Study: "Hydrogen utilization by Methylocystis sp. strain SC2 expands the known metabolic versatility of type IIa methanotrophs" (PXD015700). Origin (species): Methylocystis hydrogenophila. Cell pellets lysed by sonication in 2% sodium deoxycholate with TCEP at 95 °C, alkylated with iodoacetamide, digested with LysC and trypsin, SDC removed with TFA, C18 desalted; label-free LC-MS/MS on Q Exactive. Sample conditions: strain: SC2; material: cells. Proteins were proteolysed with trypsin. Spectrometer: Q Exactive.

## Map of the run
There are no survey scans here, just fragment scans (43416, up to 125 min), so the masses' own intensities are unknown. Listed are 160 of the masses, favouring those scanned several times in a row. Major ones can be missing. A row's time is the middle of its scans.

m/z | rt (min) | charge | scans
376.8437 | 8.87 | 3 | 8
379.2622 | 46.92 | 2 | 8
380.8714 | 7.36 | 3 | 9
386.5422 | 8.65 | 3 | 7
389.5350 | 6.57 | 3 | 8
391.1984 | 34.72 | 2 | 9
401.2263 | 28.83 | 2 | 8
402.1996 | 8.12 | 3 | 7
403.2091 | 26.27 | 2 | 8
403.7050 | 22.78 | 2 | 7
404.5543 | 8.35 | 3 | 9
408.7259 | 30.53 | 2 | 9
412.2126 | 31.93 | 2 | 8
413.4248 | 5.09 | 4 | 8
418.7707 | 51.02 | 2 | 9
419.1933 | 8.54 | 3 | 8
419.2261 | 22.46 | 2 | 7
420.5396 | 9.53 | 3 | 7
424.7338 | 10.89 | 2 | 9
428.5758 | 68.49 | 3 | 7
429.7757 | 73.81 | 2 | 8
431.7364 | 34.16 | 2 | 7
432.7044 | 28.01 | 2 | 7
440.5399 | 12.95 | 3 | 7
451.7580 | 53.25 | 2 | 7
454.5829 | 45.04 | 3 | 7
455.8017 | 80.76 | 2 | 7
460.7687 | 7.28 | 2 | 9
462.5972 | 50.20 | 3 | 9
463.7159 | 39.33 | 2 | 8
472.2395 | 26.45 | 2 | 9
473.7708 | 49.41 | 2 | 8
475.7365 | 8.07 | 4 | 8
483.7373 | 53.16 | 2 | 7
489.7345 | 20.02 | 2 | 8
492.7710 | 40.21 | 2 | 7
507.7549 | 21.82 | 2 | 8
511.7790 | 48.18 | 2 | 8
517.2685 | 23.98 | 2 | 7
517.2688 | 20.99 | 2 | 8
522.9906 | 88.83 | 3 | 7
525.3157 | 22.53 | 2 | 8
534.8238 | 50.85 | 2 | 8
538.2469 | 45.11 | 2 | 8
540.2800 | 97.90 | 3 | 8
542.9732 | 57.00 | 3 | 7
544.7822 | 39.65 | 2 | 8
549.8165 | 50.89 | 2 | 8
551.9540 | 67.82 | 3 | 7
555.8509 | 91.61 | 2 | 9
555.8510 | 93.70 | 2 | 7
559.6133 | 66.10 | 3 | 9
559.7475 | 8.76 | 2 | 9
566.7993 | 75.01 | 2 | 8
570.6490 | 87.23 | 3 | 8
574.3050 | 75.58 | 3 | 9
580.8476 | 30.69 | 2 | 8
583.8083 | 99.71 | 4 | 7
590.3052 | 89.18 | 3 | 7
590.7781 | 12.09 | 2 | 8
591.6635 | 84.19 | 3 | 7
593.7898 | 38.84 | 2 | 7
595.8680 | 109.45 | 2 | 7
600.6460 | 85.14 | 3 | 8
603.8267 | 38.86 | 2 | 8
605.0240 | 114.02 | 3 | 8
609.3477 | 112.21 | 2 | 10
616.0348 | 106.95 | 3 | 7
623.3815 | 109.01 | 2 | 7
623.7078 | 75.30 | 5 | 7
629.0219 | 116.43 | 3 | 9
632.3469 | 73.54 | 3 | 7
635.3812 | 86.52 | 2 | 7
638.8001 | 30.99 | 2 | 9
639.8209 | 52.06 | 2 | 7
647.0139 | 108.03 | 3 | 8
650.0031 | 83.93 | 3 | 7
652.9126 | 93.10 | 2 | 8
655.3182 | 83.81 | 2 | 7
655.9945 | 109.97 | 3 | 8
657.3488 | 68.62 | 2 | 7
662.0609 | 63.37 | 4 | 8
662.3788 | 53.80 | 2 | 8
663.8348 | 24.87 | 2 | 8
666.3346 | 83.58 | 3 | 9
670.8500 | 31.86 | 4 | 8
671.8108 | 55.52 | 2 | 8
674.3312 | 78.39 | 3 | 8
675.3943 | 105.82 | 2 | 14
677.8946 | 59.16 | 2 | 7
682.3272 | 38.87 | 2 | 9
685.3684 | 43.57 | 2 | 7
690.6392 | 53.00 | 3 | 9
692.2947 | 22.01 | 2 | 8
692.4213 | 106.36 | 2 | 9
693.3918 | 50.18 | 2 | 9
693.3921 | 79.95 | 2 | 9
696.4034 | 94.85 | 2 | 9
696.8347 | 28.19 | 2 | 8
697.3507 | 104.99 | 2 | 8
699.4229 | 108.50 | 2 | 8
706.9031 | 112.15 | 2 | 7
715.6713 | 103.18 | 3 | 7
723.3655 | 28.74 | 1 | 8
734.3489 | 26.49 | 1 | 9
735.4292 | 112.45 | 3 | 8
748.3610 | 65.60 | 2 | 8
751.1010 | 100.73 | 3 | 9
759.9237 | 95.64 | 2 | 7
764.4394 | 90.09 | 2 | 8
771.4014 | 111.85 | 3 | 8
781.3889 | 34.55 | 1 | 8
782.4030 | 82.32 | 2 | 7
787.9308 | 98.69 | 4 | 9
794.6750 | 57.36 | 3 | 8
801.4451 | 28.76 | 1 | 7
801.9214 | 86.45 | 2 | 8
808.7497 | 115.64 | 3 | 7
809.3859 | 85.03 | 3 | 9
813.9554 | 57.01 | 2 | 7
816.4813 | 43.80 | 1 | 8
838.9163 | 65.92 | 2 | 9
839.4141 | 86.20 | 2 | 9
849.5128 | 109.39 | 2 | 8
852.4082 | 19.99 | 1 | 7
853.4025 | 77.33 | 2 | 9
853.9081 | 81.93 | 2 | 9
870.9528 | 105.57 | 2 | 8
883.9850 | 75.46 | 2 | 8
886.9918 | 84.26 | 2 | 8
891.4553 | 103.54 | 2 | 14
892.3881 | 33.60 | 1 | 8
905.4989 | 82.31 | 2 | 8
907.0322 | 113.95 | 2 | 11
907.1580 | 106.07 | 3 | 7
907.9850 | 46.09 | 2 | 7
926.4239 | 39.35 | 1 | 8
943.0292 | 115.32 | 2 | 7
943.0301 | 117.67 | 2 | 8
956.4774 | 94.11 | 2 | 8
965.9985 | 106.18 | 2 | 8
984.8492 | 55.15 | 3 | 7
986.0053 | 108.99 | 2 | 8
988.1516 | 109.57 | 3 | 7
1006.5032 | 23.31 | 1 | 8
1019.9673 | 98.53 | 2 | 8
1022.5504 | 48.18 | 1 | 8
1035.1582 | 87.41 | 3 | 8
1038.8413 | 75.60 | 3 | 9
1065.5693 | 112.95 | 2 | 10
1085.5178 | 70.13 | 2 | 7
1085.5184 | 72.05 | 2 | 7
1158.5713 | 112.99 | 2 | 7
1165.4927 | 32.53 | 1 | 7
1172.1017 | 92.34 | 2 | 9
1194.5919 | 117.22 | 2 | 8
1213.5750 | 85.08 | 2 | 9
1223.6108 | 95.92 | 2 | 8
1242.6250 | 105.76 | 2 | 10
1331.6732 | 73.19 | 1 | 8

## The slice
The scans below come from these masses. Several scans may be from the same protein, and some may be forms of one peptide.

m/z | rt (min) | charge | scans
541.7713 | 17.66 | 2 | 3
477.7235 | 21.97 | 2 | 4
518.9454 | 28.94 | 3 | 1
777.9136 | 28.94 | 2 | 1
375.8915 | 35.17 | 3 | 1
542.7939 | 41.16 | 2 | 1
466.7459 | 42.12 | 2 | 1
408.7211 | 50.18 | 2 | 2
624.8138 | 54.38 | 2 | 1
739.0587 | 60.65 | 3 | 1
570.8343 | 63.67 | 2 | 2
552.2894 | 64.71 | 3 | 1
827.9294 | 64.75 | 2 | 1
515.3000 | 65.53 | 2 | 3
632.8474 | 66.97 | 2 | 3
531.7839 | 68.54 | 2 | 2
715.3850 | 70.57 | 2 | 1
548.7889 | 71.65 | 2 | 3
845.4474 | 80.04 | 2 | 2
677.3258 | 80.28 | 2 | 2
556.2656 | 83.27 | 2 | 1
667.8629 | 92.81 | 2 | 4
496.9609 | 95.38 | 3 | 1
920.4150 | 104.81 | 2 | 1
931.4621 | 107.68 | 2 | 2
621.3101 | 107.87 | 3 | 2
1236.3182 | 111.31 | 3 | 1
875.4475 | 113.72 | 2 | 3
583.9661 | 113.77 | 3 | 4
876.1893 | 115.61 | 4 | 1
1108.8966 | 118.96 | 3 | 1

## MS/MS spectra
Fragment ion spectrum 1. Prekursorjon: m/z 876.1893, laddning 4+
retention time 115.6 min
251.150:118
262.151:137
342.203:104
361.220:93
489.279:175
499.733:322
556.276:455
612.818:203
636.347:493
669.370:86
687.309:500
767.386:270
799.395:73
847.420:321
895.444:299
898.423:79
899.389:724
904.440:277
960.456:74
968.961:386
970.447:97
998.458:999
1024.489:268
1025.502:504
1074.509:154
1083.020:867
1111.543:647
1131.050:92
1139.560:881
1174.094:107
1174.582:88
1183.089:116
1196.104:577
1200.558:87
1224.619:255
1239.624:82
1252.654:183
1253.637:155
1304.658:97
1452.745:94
Candidate: HIYASDPDVILIDLENPSRDTLEQMFQVSR (confidence 99%)
Source protein: ANTAR domain-containing protein (F7D13_10480, A0ABX6EMT3, Methylocystis rosea)
Assignments: y2 262.15; y3 361.22; y4 489.28; y5 636.35; y6 767.39; y7 895.44; y8 1024.49; y14^2 847.42; y15^2 904.44; y16^2 968.96; y17^2 1025.50; y18^2 1083.02; y19^2 1139.56; y20^2 1196.10; y21^2 1252.65; b2 251.15; b6 687.31; b8 899.39; b9 998.46; b9^2 499.73; b10 1111.54; b10^2 556.28; b11 1224.62; b11^2 612.82; b13 1452.75; b21^2 1183.09; b22^2 1239.62; y16-17^2 960.46; y18-17^2 1074.51; y19-17^2 1131.05; b21-17^2 1174.58; internal LID 342.20

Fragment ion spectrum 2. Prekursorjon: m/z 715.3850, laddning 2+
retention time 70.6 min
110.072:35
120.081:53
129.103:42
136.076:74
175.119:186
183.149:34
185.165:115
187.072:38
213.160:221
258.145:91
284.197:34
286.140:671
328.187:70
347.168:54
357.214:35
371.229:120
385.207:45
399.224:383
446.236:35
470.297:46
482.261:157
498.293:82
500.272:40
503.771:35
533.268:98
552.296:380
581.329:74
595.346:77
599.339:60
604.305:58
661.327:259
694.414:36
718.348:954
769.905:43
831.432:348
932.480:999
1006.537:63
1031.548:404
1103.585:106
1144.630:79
Candidate: ADVLVTLGGASVGDR (confidence 90%); else ADVIVTLGGASVGDR (confidence 5%)
Leucine and isoleucine cannot be told apart here.
Source protein: Molybdopterin molybdenumtransferase (EHO51_08790, A0A3G8M4C0, Methylocystis rosea)
Assignments (top candidate): y1 175.12; y3 347.17; y4 446.24; y5 533.27; y6 604.31; y7 661.33; y8 718.35; y9 831.43; y10 932.48; y11 1031.55; y12 1144.63; b2 187.07; b3 286.14; b4 399.22; b5 498.29; b6 599.34; b6-18 581.33; b7-18 694.41; a3 258.15; a4 371.23; a5 470.30; internal VL-28 185.17; internal VL 213.16; internal DVL 328.19

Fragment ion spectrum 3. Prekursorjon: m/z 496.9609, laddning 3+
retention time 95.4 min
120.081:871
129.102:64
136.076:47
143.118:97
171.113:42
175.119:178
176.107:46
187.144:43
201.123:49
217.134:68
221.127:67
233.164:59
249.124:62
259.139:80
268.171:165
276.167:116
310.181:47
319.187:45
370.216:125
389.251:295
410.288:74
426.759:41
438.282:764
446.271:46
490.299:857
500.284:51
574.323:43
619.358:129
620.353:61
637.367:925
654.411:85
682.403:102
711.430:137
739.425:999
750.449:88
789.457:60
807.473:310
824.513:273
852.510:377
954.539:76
Candidate: RPLAPFGLFTLTR (confidence 99%)
Source protein: Class I SAM-dependent methyltransferase (F7D13_02090, A0ABX6EE24, Methylocystis rosea)
Assignments: y1 175.12; y2 276.17; y3 389.25; y4 490.30; y5 637.37; y5^2 319.19; y6 750.45; y7 807.47; y8 954.54; b4 438.28; b5^2 268.17; b6 682.40; b7 739.43; b7^2 370.22; b8 852.51; b8^2 426.76; y2-17 259.14; y5-18 619.36; y5-18^2 310.18; y7-18 789.46; a4 410.29; a6 654.41; a7 711.43; a8 824.51; internal GL-28 143.12; internal GL 171.11; internal FT-28 221.13; internal FT 249.12; immonium F 120.08

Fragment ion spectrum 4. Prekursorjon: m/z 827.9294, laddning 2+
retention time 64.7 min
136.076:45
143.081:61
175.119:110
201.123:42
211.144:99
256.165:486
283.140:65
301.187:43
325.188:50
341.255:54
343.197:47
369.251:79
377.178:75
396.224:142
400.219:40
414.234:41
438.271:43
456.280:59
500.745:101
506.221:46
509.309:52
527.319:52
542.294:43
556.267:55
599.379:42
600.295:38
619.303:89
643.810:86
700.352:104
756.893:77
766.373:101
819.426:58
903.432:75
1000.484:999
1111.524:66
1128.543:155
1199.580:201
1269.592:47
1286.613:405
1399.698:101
Candidate: AALLSAQPHFLESDR (confidence 99%)
Source protein: MxaH protein (F7D13_08060, A0ABX6EJF0, Methylocystis rosea)
Assignments: y1 175.12; y3 377.18; y4 506.22; y5 619.30; y6 766.37; y7 903.43; y8 1000.48; y8^2 500.75; y9 1128.54; y10 1199.58; y10^2 600.30; y11 1286.61; y11^2 643.81; y12 1399.70; y12^2 700.35; y13^2 756.89; b2 143.08; b3 256.17; b4 369.25; b5 456.28; b6 527.32; y9-17 1111.52; y9-17^2 556.27; y11-17 1269.59; b5-18 438.27; b6-18 509.31; a4 341.26; parent-17^2 819.43; internal LS 201.12; internal LSAQ 400.22

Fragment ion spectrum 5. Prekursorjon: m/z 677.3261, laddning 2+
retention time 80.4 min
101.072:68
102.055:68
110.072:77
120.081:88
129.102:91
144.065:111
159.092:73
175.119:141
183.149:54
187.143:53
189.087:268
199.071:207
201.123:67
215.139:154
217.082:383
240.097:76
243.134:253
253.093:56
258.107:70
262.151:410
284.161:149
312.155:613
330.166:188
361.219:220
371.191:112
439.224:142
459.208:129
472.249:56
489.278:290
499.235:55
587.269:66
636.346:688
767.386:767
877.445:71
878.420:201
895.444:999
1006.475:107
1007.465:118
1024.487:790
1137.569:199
Relative to scan 1, the neutral mass is about 2148.09 Da lighter. The peaks in common include scan 1's y2, y3, y4, y5, y6, y7 and y8.
Candidate: DTLEQMFQVSR (confidence 99%)
Source protein: ANTAR domain-containing protein (F7D13_10480, A0ABX6EMT3, Methylocystis rosea)
Assignments: y1 175.12; y2 262.15; y3 361.22; y4 489.28; y5 636.35; y6 767.39; y7 895.44; y8 1024.49; y9 1137.57; b2 217.08; b3 330.17; b4 459.21; b5 587.27; y4-17 472.25; y7-17 878.42; y7-18^2 439.22; y8-18 1006.48; y8-17 1007.47; b2-18 199.07; b3-18 312.16; a2 189.09; internal TL-28 187.14; internal TL 215.14; internal EQ-18 240.10; internal LE 243.13; internal EQ 258.11; internal LEQ 371.19; immonium Q 101.07; immonium E 102.06; immonium F 120.08

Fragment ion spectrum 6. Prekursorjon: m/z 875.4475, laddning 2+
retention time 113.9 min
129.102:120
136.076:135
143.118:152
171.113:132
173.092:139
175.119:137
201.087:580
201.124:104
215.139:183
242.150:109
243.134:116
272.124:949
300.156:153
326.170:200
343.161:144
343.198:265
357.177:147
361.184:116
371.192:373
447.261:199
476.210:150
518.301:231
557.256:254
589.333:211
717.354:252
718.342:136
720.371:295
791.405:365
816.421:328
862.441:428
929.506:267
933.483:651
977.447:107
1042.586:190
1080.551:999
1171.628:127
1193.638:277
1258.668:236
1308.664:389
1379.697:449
Candidate: AEAVADIFAAAMAAAQTK (confidence 99%)
Source protein: DUF5132 domain-containing protein (EHO51_12460, A0A3G8MBT4, Methylocystis rosea)
Assignments: y4 447.26; y6 589.33; y7 720.37; y8 791.41; y9 862.44; y10 933.48; y11 1080.55; y12 1193.64; y13 1308.66; y14 1379.70; b2 201.09; b3 272.12; b4 371.19; b6 557.26; y1-18 129.10; a2 173.09; a4 343.20; internal AV-28 143.12; internal AV 171.11; internal AVA 242.15; internal EAV 300.16; internal AVAD 357.18

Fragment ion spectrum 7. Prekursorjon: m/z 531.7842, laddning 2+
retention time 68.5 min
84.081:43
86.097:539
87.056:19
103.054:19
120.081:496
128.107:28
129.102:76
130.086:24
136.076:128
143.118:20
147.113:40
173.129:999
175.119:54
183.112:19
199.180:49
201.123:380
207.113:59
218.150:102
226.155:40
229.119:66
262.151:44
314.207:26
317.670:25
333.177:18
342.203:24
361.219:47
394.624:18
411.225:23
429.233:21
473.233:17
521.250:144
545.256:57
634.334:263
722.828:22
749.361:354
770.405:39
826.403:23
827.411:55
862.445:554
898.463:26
Candidate: SILDLC(+57.02)VSR (confidence 99%)
Source protein: ANTAR domain-containing protein (F7D13_10480, A0ABX6EMT3, Methylocystis rosea)
Assignments: y1 175.12; y2 262.15; y3 361.22; y4 521.25; y5 634.33; y5^2 317.67; y6 749.36; y7 862.45; b2 201.12; b3 314.21; b4 429.23; b2-18 183.11; b4-18 411.23; a2 173.13; internal LD 229.12; internal ILD 342.20; immonium L/I 86.10

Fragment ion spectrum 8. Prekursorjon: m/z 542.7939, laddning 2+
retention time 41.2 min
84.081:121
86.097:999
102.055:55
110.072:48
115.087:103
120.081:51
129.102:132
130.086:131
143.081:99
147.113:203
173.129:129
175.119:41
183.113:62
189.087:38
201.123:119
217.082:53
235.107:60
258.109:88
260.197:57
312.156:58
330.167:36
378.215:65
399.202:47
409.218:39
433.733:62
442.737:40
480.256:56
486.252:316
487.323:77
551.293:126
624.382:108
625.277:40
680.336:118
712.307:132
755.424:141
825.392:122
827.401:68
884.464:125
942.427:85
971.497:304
Candidate: ISEMHNLLK (confidence 99%)
Source protein: ANTAR domain-containing protein (F7D13_10480, A0ABX6EMT3, Methylocystis rosea)
Assignments: y1 147.11; y2 260.20; y4 487.32; y5 624.38; y6 755.42; y6^2 378.22; y7 884.46; y7^2 442.74; y8 971.50; y8^2 486.25; b2 201.12; b3 330.17; b6 712.31; b7 825.39; y1-18 129.10; y1-17 130.09; y7-18^2 433.73; b2-18 183.11; b3-18 312.16; a2 173.13; internal SE-28 189.09; internal SE 217.08; immonium K-17 84.08; immonium L/I 86.10; immonium E 102.06; immonium H 110.07

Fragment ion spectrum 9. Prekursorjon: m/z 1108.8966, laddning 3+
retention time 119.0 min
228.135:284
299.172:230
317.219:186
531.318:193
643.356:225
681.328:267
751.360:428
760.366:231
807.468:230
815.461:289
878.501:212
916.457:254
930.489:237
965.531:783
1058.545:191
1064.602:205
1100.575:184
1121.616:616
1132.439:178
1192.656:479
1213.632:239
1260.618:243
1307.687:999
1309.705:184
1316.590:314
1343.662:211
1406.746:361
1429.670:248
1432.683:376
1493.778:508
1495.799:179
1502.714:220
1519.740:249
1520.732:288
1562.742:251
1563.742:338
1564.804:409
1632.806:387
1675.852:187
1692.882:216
Candidate: RPIAMFVDQSDTASIQASVDAGVSAYIVDGLK (confidence 99%)
Source protein: ANTAR domain-containing protein (F7D13_10480, A0ABX6EMT3, Methylocystis rosea)
Assignments: y3 317.22; y5 531.32; y7 807.47; y8 878.50; y9 965.53; y10 1064.60; y11 1121.62; y12 1192.66; y13 1307.69; y14 1406.75; y15 1493.78; y16 1564.80; y17 1692.88; b7 815.46; b8 930.49; b9 1058.55; b11 1260.62; b12^2 681.33; b13 1432.68; b14 1519.74; b14^2 760.37; b15 1632.81; b17^2 916.46; y17-17 1675.85; b12-18 1343.66; b14-17 1502.71; b14-18^2 751.36; internal AGV 228.14; b14 isotope 1520.73

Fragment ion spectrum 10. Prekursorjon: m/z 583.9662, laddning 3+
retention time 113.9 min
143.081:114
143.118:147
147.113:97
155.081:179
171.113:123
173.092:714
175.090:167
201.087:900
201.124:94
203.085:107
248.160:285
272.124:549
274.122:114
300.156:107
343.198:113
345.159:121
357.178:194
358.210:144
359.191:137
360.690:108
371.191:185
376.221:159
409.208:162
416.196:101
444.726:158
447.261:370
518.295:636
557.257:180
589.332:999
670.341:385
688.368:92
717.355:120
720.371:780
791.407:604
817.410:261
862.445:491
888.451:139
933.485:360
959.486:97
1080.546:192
Same neutral mass as scan 6, at another charge and at about the same time. Recurring here: scan 6's b6, y4, y6, y7, y8, y9, y10 and y11.
Candidate: AEAVADIFAAAMAAAQTK (confidence 99%)
Source protein: DUF5132 domain-containing protein (EHO51_12460, A0A3G8MBT4, Methylocystis rosea)
Assignments: y1 147.11; y2 248.16; y3 376.22; y4 447.26; y5 518.30; y6 589.33; y7 720.37; y7^2 360.69; y8 791.41; y9 862.45; y10 933.49; y11 1080.55; b2 201.09; b3 272.12; b4 371.19; b6 557.26; b7 670.34; b8 817.41; b9 888.45; b10 959.49; y3-18 358.21; y3-17 359.19; a2 173.09; a4 343.20; internal AA 143.08; internal AV-28 143.12; internal AV 171.11; internal AM-28 175.09; internal AM 203.09; internal AAM 274.12; internal EAV 300.16; internal AAAM 345.16; internal AVAD 357.18

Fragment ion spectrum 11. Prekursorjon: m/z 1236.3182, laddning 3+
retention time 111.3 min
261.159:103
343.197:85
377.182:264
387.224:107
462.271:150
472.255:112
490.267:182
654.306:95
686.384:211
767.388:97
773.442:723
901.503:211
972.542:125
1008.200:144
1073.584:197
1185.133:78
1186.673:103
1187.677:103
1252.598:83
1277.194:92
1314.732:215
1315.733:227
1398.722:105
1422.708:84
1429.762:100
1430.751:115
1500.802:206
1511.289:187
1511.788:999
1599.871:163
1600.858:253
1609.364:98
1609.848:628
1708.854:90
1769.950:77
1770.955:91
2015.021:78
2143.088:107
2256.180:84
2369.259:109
Candidate: IFTGAPVPEGADAILLQEDAVVADGALTAGAPPGPHIR (confidence 90%)
Source protein: Molybdopterin molybdenumtransferase (EHO51_08790, A0A3G8M4C0, Methylocystis rosea)
Assignments: y7 773.44; y7^2 387.22; y9 901.50; y10 972.54; y11 1073.58; y12 1186.67; y14 1314.73; y15 1429.76; y16 1500.80; y17 1599.87; y19 1769.95; y31^2 1511.29; y33^2 1609.36; b2 261.16; b5 490.27; b7 686.38; y33-17^2 1600.86; b5-18 472.26; a5 462.27; internal GALT 343.20; internal FTGA 377.18; y12 isotope 1187.68; y14 isotope 1315.73; y19 isotope 1770.96

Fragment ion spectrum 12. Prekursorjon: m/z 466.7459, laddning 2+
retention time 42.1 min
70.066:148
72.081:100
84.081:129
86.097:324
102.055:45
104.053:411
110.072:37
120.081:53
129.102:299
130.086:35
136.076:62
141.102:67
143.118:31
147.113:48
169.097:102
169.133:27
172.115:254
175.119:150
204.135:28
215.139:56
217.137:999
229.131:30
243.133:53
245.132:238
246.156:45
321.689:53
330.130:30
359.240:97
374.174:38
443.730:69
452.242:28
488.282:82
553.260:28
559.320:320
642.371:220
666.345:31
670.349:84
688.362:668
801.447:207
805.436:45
Candidate: MLEAEIAR (confidence 99%)
Source protein: Carbohydrate porin (F7D13_01985, A0ABX6EG17, Methylocystis rosea)
Assignments: y1 175.12; y2 246.16; y3 359.24; y4 488.28; y5 559.32; y6 688.36; y7 801.45; b2 245.13; b3 374.17; y2-17 229.13; y6-18 670.35; a2 217.14; internal LE-28 215.14; internal LE 243.13; internal EAE 330.13; immonium L/I 86.10; immonium E 102.06; immonium M 104.05

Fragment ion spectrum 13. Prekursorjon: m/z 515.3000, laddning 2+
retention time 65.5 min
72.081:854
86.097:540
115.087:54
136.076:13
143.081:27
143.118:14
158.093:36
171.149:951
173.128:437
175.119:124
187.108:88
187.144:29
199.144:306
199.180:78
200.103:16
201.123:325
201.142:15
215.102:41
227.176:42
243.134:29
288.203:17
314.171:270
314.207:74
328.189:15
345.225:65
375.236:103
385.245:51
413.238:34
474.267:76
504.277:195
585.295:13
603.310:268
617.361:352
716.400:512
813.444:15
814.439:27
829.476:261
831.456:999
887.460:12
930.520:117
Candidate: SLILEEGLR (confidence 99%)
Source protein: ANTAR domain-containing protein (F7D13_10480, A0ABX6EMT3, Methylocystis rosea)
Assignments: y1 175.12; y2 288.20; y3 345.23; y4 474.27; y5 603.31; y6 716.40; y7 829.48; b2 201.12; b3 314.21; y1-17 158.09; y5-18 585.30; a2 173.13; immonium L/I 86.10

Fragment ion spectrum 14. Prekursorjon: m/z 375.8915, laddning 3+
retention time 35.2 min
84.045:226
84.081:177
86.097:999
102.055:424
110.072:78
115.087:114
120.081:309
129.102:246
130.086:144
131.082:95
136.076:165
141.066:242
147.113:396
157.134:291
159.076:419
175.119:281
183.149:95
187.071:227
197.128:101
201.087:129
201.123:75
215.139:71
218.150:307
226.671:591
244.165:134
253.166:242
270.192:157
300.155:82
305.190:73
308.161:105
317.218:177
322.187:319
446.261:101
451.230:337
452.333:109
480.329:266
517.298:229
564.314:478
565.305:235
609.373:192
Candidate: LRPLEAEVAK (confidence 99%)
Source protein: Carbohydrate porin (F7D13_01985, A0ABX6EG17, Methylocystis rosea)
Assignments: y1 147.11; y2 218.15; y3 317.22; y4 446.26; y5 517.30; b2 270.19; b4 480.33; b5 609.37; b5^2 305.19; y1-18 129.10; y1-17 130.09; y2-17 201.12; b2-17 253.17; b3-18^2 175.12; a4 452.33; internal AEV 300.16; immonium E-18 84.05; immonium K-17 84.08; immonium L/I 86.10; immonium E 102.06

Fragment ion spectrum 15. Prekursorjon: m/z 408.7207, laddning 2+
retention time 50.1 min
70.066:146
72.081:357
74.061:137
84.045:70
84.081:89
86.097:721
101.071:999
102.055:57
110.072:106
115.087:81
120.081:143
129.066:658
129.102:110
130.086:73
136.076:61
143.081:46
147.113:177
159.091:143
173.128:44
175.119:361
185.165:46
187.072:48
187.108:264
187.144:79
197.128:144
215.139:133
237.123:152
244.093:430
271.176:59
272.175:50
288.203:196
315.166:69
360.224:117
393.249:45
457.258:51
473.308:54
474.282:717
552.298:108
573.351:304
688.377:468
Candidate: GADVWLR (confidence 99%)
Source protein: MxaH protein (F7D13_08060, A0ABX6EJF0, Methylocystis rosea)
Assignments: y1 175.12; y2 288.20; y3 474.28; y4 573.35; y5 688.38; b2 129.07; b3 244.09; y2-17 271.18; y3-17 457.26; a2 101.07; internal AD 187.07; immonium V 72.08; immonium L/I 86.10; immonium W 159.09

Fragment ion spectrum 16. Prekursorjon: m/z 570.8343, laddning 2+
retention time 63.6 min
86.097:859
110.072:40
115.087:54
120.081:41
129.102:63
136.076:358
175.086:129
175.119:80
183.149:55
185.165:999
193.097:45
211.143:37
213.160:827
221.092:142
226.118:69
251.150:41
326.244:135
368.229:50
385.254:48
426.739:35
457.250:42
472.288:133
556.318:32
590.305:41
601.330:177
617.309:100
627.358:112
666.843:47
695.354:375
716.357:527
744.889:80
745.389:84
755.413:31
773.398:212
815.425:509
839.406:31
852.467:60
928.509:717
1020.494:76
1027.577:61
Candidate: IVIVDESPIR (confidence 99%)
Source protein: ANTAR domain-containing protein (F7D13_10480, A0ABX6EMT3, Methylocystis rosea)
Assignments: y1 175.12; y3 385.25; y4 472.29; y5 601.33; y6 716.36; y7 815.43; y8 928.51; y9 1027.58; b2 213.16; b3 326.24; y3-17 368.23; a2 185.17; internal PI-28 183.15; internal PI 211.14; immonium L/I 86.10

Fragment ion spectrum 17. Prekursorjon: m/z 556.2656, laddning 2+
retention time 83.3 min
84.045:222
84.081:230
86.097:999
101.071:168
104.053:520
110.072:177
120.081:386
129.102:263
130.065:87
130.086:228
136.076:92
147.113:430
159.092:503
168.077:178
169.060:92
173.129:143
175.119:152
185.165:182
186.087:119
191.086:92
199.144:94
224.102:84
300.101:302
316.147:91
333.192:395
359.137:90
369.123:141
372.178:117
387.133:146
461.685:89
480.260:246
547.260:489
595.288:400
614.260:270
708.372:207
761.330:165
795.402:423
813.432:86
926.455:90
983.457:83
Candidate: QGMSLDFWK (confidence 99%)
Source protein: Molybdopterin molybdenumtransferase (EHO51_08790, A0A3G8M4C0, Methylocystis rosea)
Assignments: y1 147.11; y2 333.19; y3 480.26; y4 595.29; y5 708.37; y6 795.40; y8 983.46; b2 186.09; y1-18 129.10; y1-17 130.09; b2-18 168.08; b2-17 169.06; b3-17 300.10; b4-17 387.13; b6-18 614.26; b7-18 761.33; a1 101.07; parent-18^2 547.26; internal SLD 316.15; immonium Q-17 84.05; immonium K-17 84.08; immonium L/I 86.10; immonium M 104.05; immonium F 120.08; immonium W 159.09

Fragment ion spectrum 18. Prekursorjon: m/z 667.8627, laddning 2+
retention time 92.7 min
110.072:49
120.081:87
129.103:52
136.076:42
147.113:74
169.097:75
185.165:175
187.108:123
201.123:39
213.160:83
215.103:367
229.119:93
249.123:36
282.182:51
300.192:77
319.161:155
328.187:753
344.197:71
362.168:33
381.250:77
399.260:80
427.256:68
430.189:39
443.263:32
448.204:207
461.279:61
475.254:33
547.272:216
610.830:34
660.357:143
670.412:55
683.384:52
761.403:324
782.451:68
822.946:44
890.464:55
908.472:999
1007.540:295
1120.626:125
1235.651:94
Candidate: no confident match

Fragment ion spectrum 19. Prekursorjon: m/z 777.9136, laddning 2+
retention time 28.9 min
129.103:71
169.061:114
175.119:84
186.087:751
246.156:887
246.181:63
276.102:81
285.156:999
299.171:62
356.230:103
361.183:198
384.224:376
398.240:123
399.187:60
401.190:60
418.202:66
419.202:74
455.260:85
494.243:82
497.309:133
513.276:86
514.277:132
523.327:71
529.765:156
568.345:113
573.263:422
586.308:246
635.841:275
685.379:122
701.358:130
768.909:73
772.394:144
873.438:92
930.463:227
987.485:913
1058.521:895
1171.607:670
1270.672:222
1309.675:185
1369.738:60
Candidate: GQVVLAGGTAKPDDAR (confidence 99%)
Source protein: DUF1794 domain-containing protein (EHO51_00285, A0A3G8M8V8, Methylocystis rosea)
Assignments: y1 175.12; y2 246.16; y3 361.18; y5 573.26; y6 701.36; y7 772.39; y8 873.44; y9 930.46; y10 987.49; y10^2 494.24; y11 1058.52; y11^2 529.77; y12 1171.61; y12^2 586.31; y13 1270.67; y13^2 635.84; y14 1369.74; y14^2 685.38; b2 186.09; b3 285.16; b4 384.22; b5 497.31; b6 568.35; b14 1309.68; b2-17 169.06; a4 356.23; parent-18^2 768.91; internal LAGG 299.17; internal TAKP 398.24

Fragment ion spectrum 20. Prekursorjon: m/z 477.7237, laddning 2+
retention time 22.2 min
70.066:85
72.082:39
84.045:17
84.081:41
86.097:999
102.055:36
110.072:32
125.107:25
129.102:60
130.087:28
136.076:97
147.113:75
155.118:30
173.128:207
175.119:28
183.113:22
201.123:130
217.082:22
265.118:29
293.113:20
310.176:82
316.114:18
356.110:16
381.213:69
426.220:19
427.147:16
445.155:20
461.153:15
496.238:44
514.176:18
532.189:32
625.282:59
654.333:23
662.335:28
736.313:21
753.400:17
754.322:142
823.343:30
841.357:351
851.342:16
Candidate: LSEEDAYK (confidence 99%)
Source protein: ANTAR domain-containing protein (F7D13_10480, A0ABX6EMT3, Methylocystis rosea)
Assignments: y1 147.11; y2 310.18; y3 381.21; y4 496.24; y5 625.28; y6 754.32; y7 841.36; b2 201.12; y1-18 129.10; y1-17 130.09; y6-18 736.31; y7-18 823.34; b2-18 183.11; a2 173.13; internal SE 217.08; internal EDA 316.11; internal EEDA 445.16; internal SEED 461.15; immonium E-18 84.05; immonium K-17 84.08; immonium L/I 86.10; immonium E 102.06; immonium Y 136.08

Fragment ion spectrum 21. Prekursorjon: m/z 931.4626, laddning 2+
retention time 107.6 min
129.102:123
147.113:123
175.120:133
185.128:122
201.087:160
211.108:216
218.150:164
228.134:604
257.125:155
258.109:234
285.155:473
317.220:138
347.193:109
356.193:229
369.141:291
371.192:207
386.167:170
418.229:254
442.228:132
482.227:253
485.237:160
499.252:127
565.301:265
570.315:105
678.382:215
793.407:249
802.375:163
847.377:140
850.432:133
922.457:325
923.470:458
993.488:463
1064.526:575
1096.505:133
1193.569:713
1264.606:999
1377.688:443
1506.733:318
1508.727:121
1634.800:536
Candidate: VQGAELAEAAEDLFAEAK (confidence 99%)
Source protein: DUF5132 domain-containing protein (EHO51_12460, A0A3G8MBT4, Methylocystis rosea)
Assignments: y1 147.11; y2 218.15; y3 347.19; y4 418.23; y5 565.30; y6 678.38; y7 793.41; y8 922.46; y9 993.49; y10 1064.53; y11 1193.57; y12 1264.61; y13 1377.69; y14 1506.73; y16 1634.80; b2 228.13; b3 285.16; b4 356.19; b5 485.24; y1-18 129.10; b2-17 211.11; internal LA 185.13; internal AE 201.09; internal QGA 257.13; internal GAE 258.11; internal GAEL 371.19; internal QGAE 386.17

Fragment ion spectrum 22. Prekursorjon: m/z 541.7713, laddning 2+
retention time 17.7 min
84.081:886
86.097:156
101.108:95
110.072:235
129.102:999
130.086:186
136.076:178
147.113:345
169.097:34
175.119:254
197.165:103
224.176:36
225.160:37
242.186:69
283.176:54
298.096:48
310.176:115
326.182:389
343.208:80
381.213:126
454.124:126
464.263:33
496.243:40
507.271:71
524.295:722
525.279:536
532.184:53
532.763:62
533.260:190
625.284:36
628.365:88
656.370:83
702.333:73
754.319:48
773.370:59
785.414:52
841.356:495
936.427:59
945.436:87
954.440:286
Relative to scan 20, the neutral mass is about 128.10 Da heavier. Shared peaks include scan 20's y1, y2, y3, y4, y5, y6 and y7.
Candidate: KLSEEDAYK (confidence 99%)
Source protein: ANTAR domain-containing protein (F7D13_10480, A0ABX6EMT3, Methylocystis rosea)
Assignments: y1 147.11; y2 310.18; y3 381.21; y4 496.24; y5 625.28; y6 754.32; y7 841.36; y8 954.44; b2 242.19; b6 702.33; b7 773.37; b8 936.43; y1-18 129.10; y1-17 130.09; b2-18 224.18; b2-17 225.16; a1 101.11; parent-18^2 532.76; parent-17^2 533.26; immonium K-17 84.08; immonium L/I 86.10; immonium Y 136.08

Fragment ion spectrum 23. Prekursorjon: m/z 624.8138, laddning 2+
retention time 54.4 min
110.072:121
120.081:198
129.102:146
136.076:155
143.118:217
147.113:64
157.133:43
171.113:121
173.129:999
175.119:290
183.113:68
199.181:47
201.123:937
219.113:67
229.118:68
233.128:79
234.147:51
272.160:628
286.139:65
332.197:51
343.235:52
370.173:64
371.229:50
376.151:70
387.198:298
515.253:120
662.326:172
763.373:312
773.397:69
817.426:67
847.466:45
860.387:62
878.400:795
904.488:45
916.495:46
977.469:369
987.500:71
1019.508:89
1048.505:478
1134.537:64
Candidate: SLAVDTFQPDR (confidence 99%)
Source protein: Carbohydrate porin (F7D13_01985, A0ABX6EG17, Methylocystis rosea)
Assignments: y1 175.12; y3 387.20; y4 515.25; y5 662.33; y6 763.37; y7 878.40; y8 977.47; y9 1048.51; b2 201.12; b3 272.16; b4 371.23; y3-17 370.17; y7-18 860.39; b2-18 183.11; a2 173.13; a4 343.24; internal AV-28 143.12; internal AV 171.11; internal AVD 286.14; immonium F 120.08

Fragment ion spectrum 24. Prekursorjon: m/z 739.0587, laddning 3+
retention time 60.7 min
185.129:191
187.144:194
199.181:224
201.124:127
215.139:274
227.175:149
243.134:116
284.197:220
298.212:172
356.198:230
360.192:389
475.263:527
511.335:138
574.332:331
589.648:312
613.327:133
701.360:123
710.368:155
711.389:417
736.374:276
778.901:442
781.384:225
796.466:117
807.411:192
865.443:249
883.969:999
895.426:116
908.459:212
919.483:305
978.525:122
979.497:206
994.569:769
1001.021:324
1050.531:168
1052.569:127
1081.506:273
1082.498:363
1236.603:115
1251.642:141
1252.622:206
Candidate: LTYAPIHTEHDLLHVGVSGR (confidence 90%)
Source protein: Carbohydrate porin (F7D13_01985, A0ABX6EG17, Methylocystis rosea)
Assignments: y5 475.26; y6 574.33; y7 711.39; y7^2 356.20; y13^2 710.37; y14^2 778.90; y16^2 883.97; y17^2 919.48; y17^3 613.33; y18^2 1001.02; b2 215.14; y13-18^2 701.36; b3-18 360.19; a2 187.14; internal LL-28 199.18; internal LL 227.18

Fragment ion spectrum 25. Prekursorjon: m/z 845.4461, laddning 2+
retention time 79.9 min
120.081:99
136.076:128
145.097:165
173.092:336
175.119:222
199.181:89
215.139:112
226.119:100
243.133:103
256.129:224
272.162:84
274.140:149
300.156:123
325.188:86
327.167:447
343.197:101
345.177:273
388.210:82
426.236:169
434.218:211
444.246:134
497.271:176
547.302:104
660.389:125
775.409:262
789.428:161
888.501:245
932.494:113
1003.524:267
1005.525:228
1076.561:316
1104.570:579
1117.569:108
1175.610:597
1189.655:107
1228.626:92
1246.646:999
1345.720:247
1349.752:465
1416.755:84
Candidate: TATAVAATDVELLC(+57.02)VR (confidence 99%)
Source protein: Cyclic nucleotide-binding domain-containing protein (F7D13_09525, A0ABX6EHY3, Methylocystis rosea)
Assignments: y1 175.12; y3 434.22; y4 547.30; y5 660.39; y6 789.43; y7 888.50; y8 1003.52; y9 1104.57; y10 1175.61; y11 1246.65; y12 1345.72; y13 1416.76; b2 173.09; b3 274.14; b4 345.18; b5 444.25; y11-18 1228.63; b3-18 256.13; b4-18 327.17; b5-18 426.24; b6-18 497.27; a2 145.10; internal EL-28 215.14; internal EL 243.13; internal TAV 272.16; internal ATAV 343.20

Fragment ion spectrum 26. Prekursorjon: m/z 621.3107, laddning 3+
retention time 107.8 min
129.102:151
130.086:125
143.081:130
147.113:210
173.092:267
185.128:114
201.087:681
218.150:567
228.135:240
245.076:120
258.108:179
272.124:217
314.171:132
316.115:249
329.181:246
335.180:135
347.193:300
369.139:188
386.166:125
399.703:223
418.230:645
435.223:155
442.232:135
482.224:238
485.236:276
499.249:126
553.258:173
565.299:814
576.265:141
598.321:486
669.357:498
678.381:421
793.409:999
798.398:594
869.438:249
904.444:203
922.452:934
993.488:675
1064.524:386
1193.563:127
Same neutral mass as scan 21, in a different charge state and at about the same time. Shared peaks include scan 21's y4, y5, y6, y7, y8, y9, y10 and y11.
Candidate: VQGAELAEAAEDLFAEAK (confidence 99%)
Source protein: DUF5132 domain-containing protein (EHO51_12460, A0A3G8MBT4, Methylocystis rosea)
Assignments: y1 147.11; y2 218.15; y3 347.19; y4 418.23; y5 565.30; y6 678.38; y7 793.41; y8 922.45; y9 993.49; y10 1064.52; y11 1193.56; b2 228.14; b5 485.24; b6 598.32; b7 669.36; b8 798.40; b9 869.44; y1-18 129.10; y1-17 130.09; y3-18 329.18; y8-18 904.44; internal AA 143.08; internal AE-28 173.09; internal LA 185.13; internal AE 201.09; internal ED 245.08; internal GAE 258.11; internal AEA 272.12; internal AEL 314.17; internal AED 316.12; internal QGAE 386.17

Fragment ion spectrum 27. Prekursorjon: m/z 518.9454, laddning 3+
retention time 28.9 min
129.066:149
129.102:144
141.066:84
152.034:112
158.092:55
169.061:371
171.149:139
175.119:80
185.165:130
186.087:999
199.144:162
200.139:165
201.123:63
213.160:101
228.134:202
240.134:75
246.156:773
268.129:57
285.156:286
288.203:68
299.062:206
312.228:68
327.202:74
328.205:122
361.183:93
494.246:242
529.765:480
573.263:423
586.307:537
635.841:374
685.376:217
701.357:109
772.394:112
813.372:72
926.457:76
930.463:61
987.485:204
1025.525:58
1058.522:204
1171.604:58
The same neutral mass as scan 19, in a different charge state and at about the same time. The peaks in common include that scan's y10, y10^2, y11, y11^2, y12, y12^2, y13^2 and y14^2.
Candidate: GQVVLAGGTAKPDDAR (confidence 99%)
Source protein: DUF1794 domain-containing protein (EHO51_00285, A0A3G8M8V8, Methylocystis rosea)
Assignments: y1 175.12; y2 246.16; y3 361.18; y5 573.26; y6 701.36; y7 772.39; y9 930.46; y10 987.49; y10^2 494.25; y11 1058.52; y11^2 529.77; y12 1171.60; y12^2 586.31; y13^2 635.84; y14^2 685.38; b2 186.09; b3 285.16; b2-17 169.06; b3-17 268.13; a2 158.09; internal AG 129.07; internal VV-28 171.15; internal VL-28 185.17; internal VV 199.14; internal AK 200.14; internal VL 213.16; internal QV 228.13; internal VVL 312.23; internal QVV 327.20

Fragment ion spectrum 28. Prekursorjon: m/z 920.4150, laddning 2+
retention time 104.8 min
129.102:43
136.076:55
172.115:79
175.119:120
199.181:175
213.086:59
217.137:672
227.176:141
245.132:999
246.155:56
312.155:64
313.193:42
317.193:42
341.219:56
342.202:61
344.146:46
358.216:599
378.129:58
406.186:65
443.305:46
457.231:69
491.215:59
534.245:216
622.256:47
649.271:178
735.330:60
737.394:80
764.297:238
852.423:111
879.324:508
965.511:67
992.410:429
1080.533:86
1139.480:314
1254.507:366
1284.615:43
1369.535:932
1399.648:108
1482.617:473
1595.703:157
Candidate: no reliable match

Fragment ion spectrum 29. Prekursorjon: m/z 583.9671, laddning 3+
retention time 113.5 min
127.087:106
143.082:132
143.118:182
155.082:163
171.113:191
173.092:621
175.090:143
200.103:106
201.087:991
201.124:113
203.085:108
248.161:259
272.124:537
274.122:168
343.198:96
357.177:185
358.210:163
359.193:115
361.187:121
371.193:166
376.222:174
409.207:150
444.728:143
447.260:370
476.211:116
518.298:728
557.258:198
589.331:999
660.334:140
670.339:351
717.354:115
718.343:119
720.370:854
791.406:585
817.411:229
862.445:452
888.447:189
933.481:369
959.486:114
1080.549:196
The same neutral mass as scan 6, at another charge and at about the same time. Recurring here: that scan's b6, y4, y6, y7, y8, y9, y10 and y11.
Candidate: AEAVADIFAAAMAAAQTK (confidence 99%)
Source protein: DUF5132 domain-containing protein (EHO51_12460, A0A3G8MBT4, Methylocystis rosea)
Assignments: y2 248.16; y3 376.22; y4 447.26; y5 518.30; y6 589.33; y7 720.37; y8 791.41; y9 862.45; y10 933.48; y11 1080.55; b2 201.09; b3 272.12; b4 371.19; b6 557.26; b7 670.34; b8 817.41; b9 888.45; b10 959.49; y3-18 358.21; y3-17 359.19; a2 173.09; a4 343.20; internal AA 143.08; internal AV-28 143.12; internal AV 171.11; internal AM-28 175.09; internal AQ 200.10; internal AM 203.09; internal AAM 274.12; internal AVAD 357.18; internal FAAA 361.19

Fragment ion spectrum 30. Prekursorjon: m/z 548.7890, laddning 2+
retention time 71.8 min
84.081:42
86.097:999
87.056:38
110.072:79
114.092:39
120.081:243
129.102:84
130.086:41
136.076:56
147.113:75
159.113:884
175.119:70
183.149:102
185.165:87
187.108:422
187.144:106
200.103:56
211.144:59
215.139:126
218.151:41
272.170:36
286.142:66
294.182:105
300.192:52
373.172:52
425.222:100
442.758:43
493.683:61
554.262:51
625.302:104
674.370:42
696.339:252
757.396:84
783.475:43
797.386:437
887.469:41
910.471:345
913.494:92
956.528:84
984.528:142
Candidate: SVITAAEMFK (confidence 99%)
Source protein: ANTAR domain-containing protein (F7D13_10480, A0ABX6EMT3, Methylocystis rosea)
Assignments: y1 147.11; y2 294.18; y3 425.22; y4 554.26; y5 625.30; y6 696.34; y7 797.39; y8 910.47; b2 187.11; b3 300.19; y1-18 129.10; y1-17 130.09; a2 159.11; internal IT-28 187.14; internal IT 215.14; internal TAAE 373.17; immonium K-17 84.08; immonium L/I 86.10; immonium F 120.08

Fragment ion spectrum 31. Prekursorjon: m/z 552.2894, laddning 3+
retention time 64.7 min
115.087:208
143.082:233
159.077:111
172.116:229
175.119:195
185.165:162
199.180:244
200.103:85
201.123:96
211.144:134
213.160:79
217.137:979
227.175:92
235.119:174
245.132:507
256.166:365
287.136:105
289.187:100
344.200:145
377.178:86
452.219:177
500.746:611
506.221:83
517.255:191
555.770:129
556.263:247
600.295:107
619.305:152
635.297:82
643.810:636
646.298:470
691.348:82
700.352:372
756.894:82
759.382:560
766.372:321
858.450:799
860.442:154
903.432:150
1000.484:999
Same neutral mass as scan 4, at another charge and at about the same time. Recurring here: that scan's y6, y7, y8, y8^2, y10^2, y11^2, y12^2 and y13^2.
Candidate: AALLSAQPHFLESDR (confidence 99%)
Source protein: MxaH protein (F7D13_08060, A0ABX6EJF0, Methylocystis rosea)
Assignments: y1 175.12; y3 377.18; y4 506.22; y5 619.31; y6 766.37; y7 903.43; y7^2 452.22; y8 1000.48; y8^2 500.75; y10^2 600.30; y11^2 643.81; y12^2 700.35; y13^2 756.89; b2 143.08; b3 256.17; y9-18^2 555.77; y9-17^2 556.26; y11-17^2 635.30; y12-18^2 691.35; a2 115.09; internal SA 159.08; internal LL-28 199.18; internal AQ 200.10; internal LS 201.12; internal LL 227.18; internal PH 235.12; internal SAQ 287.14

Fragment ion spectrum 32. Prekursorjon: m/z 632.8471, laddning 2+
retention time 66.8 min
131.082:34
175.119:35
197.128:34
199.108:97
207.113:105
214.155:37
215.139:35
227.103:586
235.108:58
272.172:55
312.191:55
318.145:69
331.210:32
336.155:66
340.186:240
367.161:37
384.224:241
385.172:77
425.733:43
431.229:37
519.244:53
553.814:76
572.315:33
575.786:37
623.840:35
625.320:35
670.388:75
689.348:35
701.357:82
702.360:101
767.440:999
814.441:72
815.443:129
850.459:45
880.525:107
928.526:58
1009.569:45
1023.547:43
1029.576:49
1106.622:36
Candidate: not identified

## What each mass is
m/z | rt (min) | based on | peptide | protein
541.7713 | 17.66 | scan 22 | KLSEEDAYK | ANTAR domain-containing protein (A0ABX6EMT3)
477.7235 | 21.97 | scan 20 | LSEEDAYK | ANTAR domain-containing protein (A0ABX6EMT3)
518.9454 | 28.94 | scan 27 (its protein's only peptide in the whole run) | GQVVLAGGTAKPDDAR | DUF1794 domain-containing protein (A0A3G8M8V8) (rests on one peptide)
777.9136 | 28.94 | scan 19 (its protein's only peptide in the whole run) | GQVVLAGGTAKPDDAR | DUF1794 domain-containing protein (A0A3G8M8V8) (rests on one peptide)
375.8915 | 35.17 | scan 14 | LRPLEAEVAK | Carbohydrate porin (A0ABX6EG17)
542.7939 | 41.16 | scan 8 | ISEMHNLLK | ANTAR domain-containing protein (A0ABX6EMT3)
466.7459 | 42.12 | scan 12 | MLEAEIAR | Carbohydrate porin (A0ABX6EG17)
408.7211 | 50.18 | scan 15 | GADVWLR | MxaH protein (A0ABX6EJF0)
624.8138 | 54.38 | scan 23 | SLAVDTFQPDR | Carbohydrate porin (A0ABX6EG17)
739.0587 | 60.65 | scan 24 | LTYAPIHTEHDLLHVGVSGR | Carbohydrate porin (A0ABX6EG17)
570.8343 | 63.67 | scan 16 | IVIVDESPIR | ANTAR domain-containing protein (A0ABX6EMT3)
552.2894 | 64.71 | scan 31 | AALLSAQPHFLESDR | MxaH protein (A0ABX6EJF0)
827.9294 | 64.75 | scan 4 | AALLSAQPHFLESDR | MxaH protein (A0ABX6EJF0)
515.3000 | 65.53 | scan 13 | SLILEEGLR | ANTAR domain-containing protein (A0ABX6EMT3)
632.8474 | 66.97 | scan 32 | unlabelled | -
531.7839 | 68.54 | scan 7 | SILDLC(+57.02)VSR | ANTAR domain-containing protein (A0ABX6EMT3)
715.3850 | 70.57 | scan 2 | ADVLVTLGGASVGDR | Molybdopterin molybdenumtransferase (A0A3G8M4C0)
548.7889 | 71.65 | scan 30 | SVITAAEMFK | ANTAR domain-containing protein (A0ABX6EMT3)
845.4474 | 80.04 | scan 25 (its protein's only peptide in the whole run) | TATAVAATDVELLC(+57.02)VR | Cyclic nucleotide-binding domain-containing protein (A0ABX6EHY3) (rests on one peptide)
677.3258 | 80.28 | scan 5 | DTLEQMFQVSR | ANTAR domain-containing protein (A0ABX6EMT3)
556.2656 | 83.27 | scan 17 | QGMSLDFWK | Molybdopterin molybdenumtransferase (A0A3G8M4C0)
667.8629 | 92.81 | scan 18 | unlabelled | -
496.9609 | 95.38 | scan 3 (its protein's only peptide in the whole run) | RPLAPFGLFTLTR | Class I SAM-dependent methyltransferase (A0ABX6EE24) (rests on one peptide)
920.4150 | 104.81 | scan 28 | unlabelled | -
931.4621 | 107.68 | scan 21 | VQGAELAEAAEDLFAEAK | DUF5132 domain-containing protein (A0A3G8MBT4)
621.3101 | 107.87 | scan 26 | VQGAELAEAAEDLFAEAK | DUF5132 domain-containing protein (A0A3G8MBT4)
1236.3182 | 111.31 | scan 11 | IFTGAPVPEGADAILLQEDAVVADGALTAGAPPGPHIR | Molybdopterin molybdenumtransferase (A0A3G8M4C0)
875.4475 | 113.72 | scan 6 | AEAVADIFAAAMAAAQTK | DUF5132 domain-containing protein (A0A3G8MBT4)
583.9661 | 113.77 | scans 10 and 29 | AEAVADIFAAAMAAAQTK | DUF5132 domain-containing protein (A0A3G8MBT4)
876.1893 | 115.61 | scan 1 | HIYASDPDVILIDLENPSRDTLEQMFQVSR | ANTAR domain-containing protein (A0ABX6EMT3)
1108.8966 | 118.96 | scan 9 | RPIAMFVDQSDTASIQASVDAGVSAYIVDGLK | ANTAR domain-containing protein (A0ABX6EMT3)

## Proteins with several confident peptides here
- Scans 1, 5, 7, 8, 9, 13, 16, 20, 22 and 30: 10 peptides of ANTAR domain-containing protein (F7D13_10480, A0ABX6EMT3, Methylocystis rosea). These scans cover residues 16-34, 44-82, 86-117, 123-131, 167-175 and 194-203 of its 203 residues.
- Scans 2, 11 and 17: 3 peptides of Molybdopterin molybdenumtransferase (EHO51_08790, A0A3G8M4C0, Methylocystis rosea). These scans cover residues 93-130, 238-252 and 262-270 of its 400 residues.
- Scans 4, 15 and 31: 2 peptides of MxaH protein (F7D13_08060, A0ABX6EJF0, Methylocystis rosea). These scans cover residues 39-45 and 77-91 of its 168 residues.
- Scans 6, 10, 21, 26 and 29: 2 peptides of DUF5132 domain-containing protein (EHO51_12460, A0A3G8MBT4, Methylocystis rosea). These scans cover residues 48-83 of its 126 residues.
- Scans 12, 14, 23 and 24: 4 peptides of Carbohydrate porin (F7D13_01985, A0ABX6EG17, Methylocystis rosea). These scans cover residues 22-39, 218-228 and 305-324 of its 617 residues.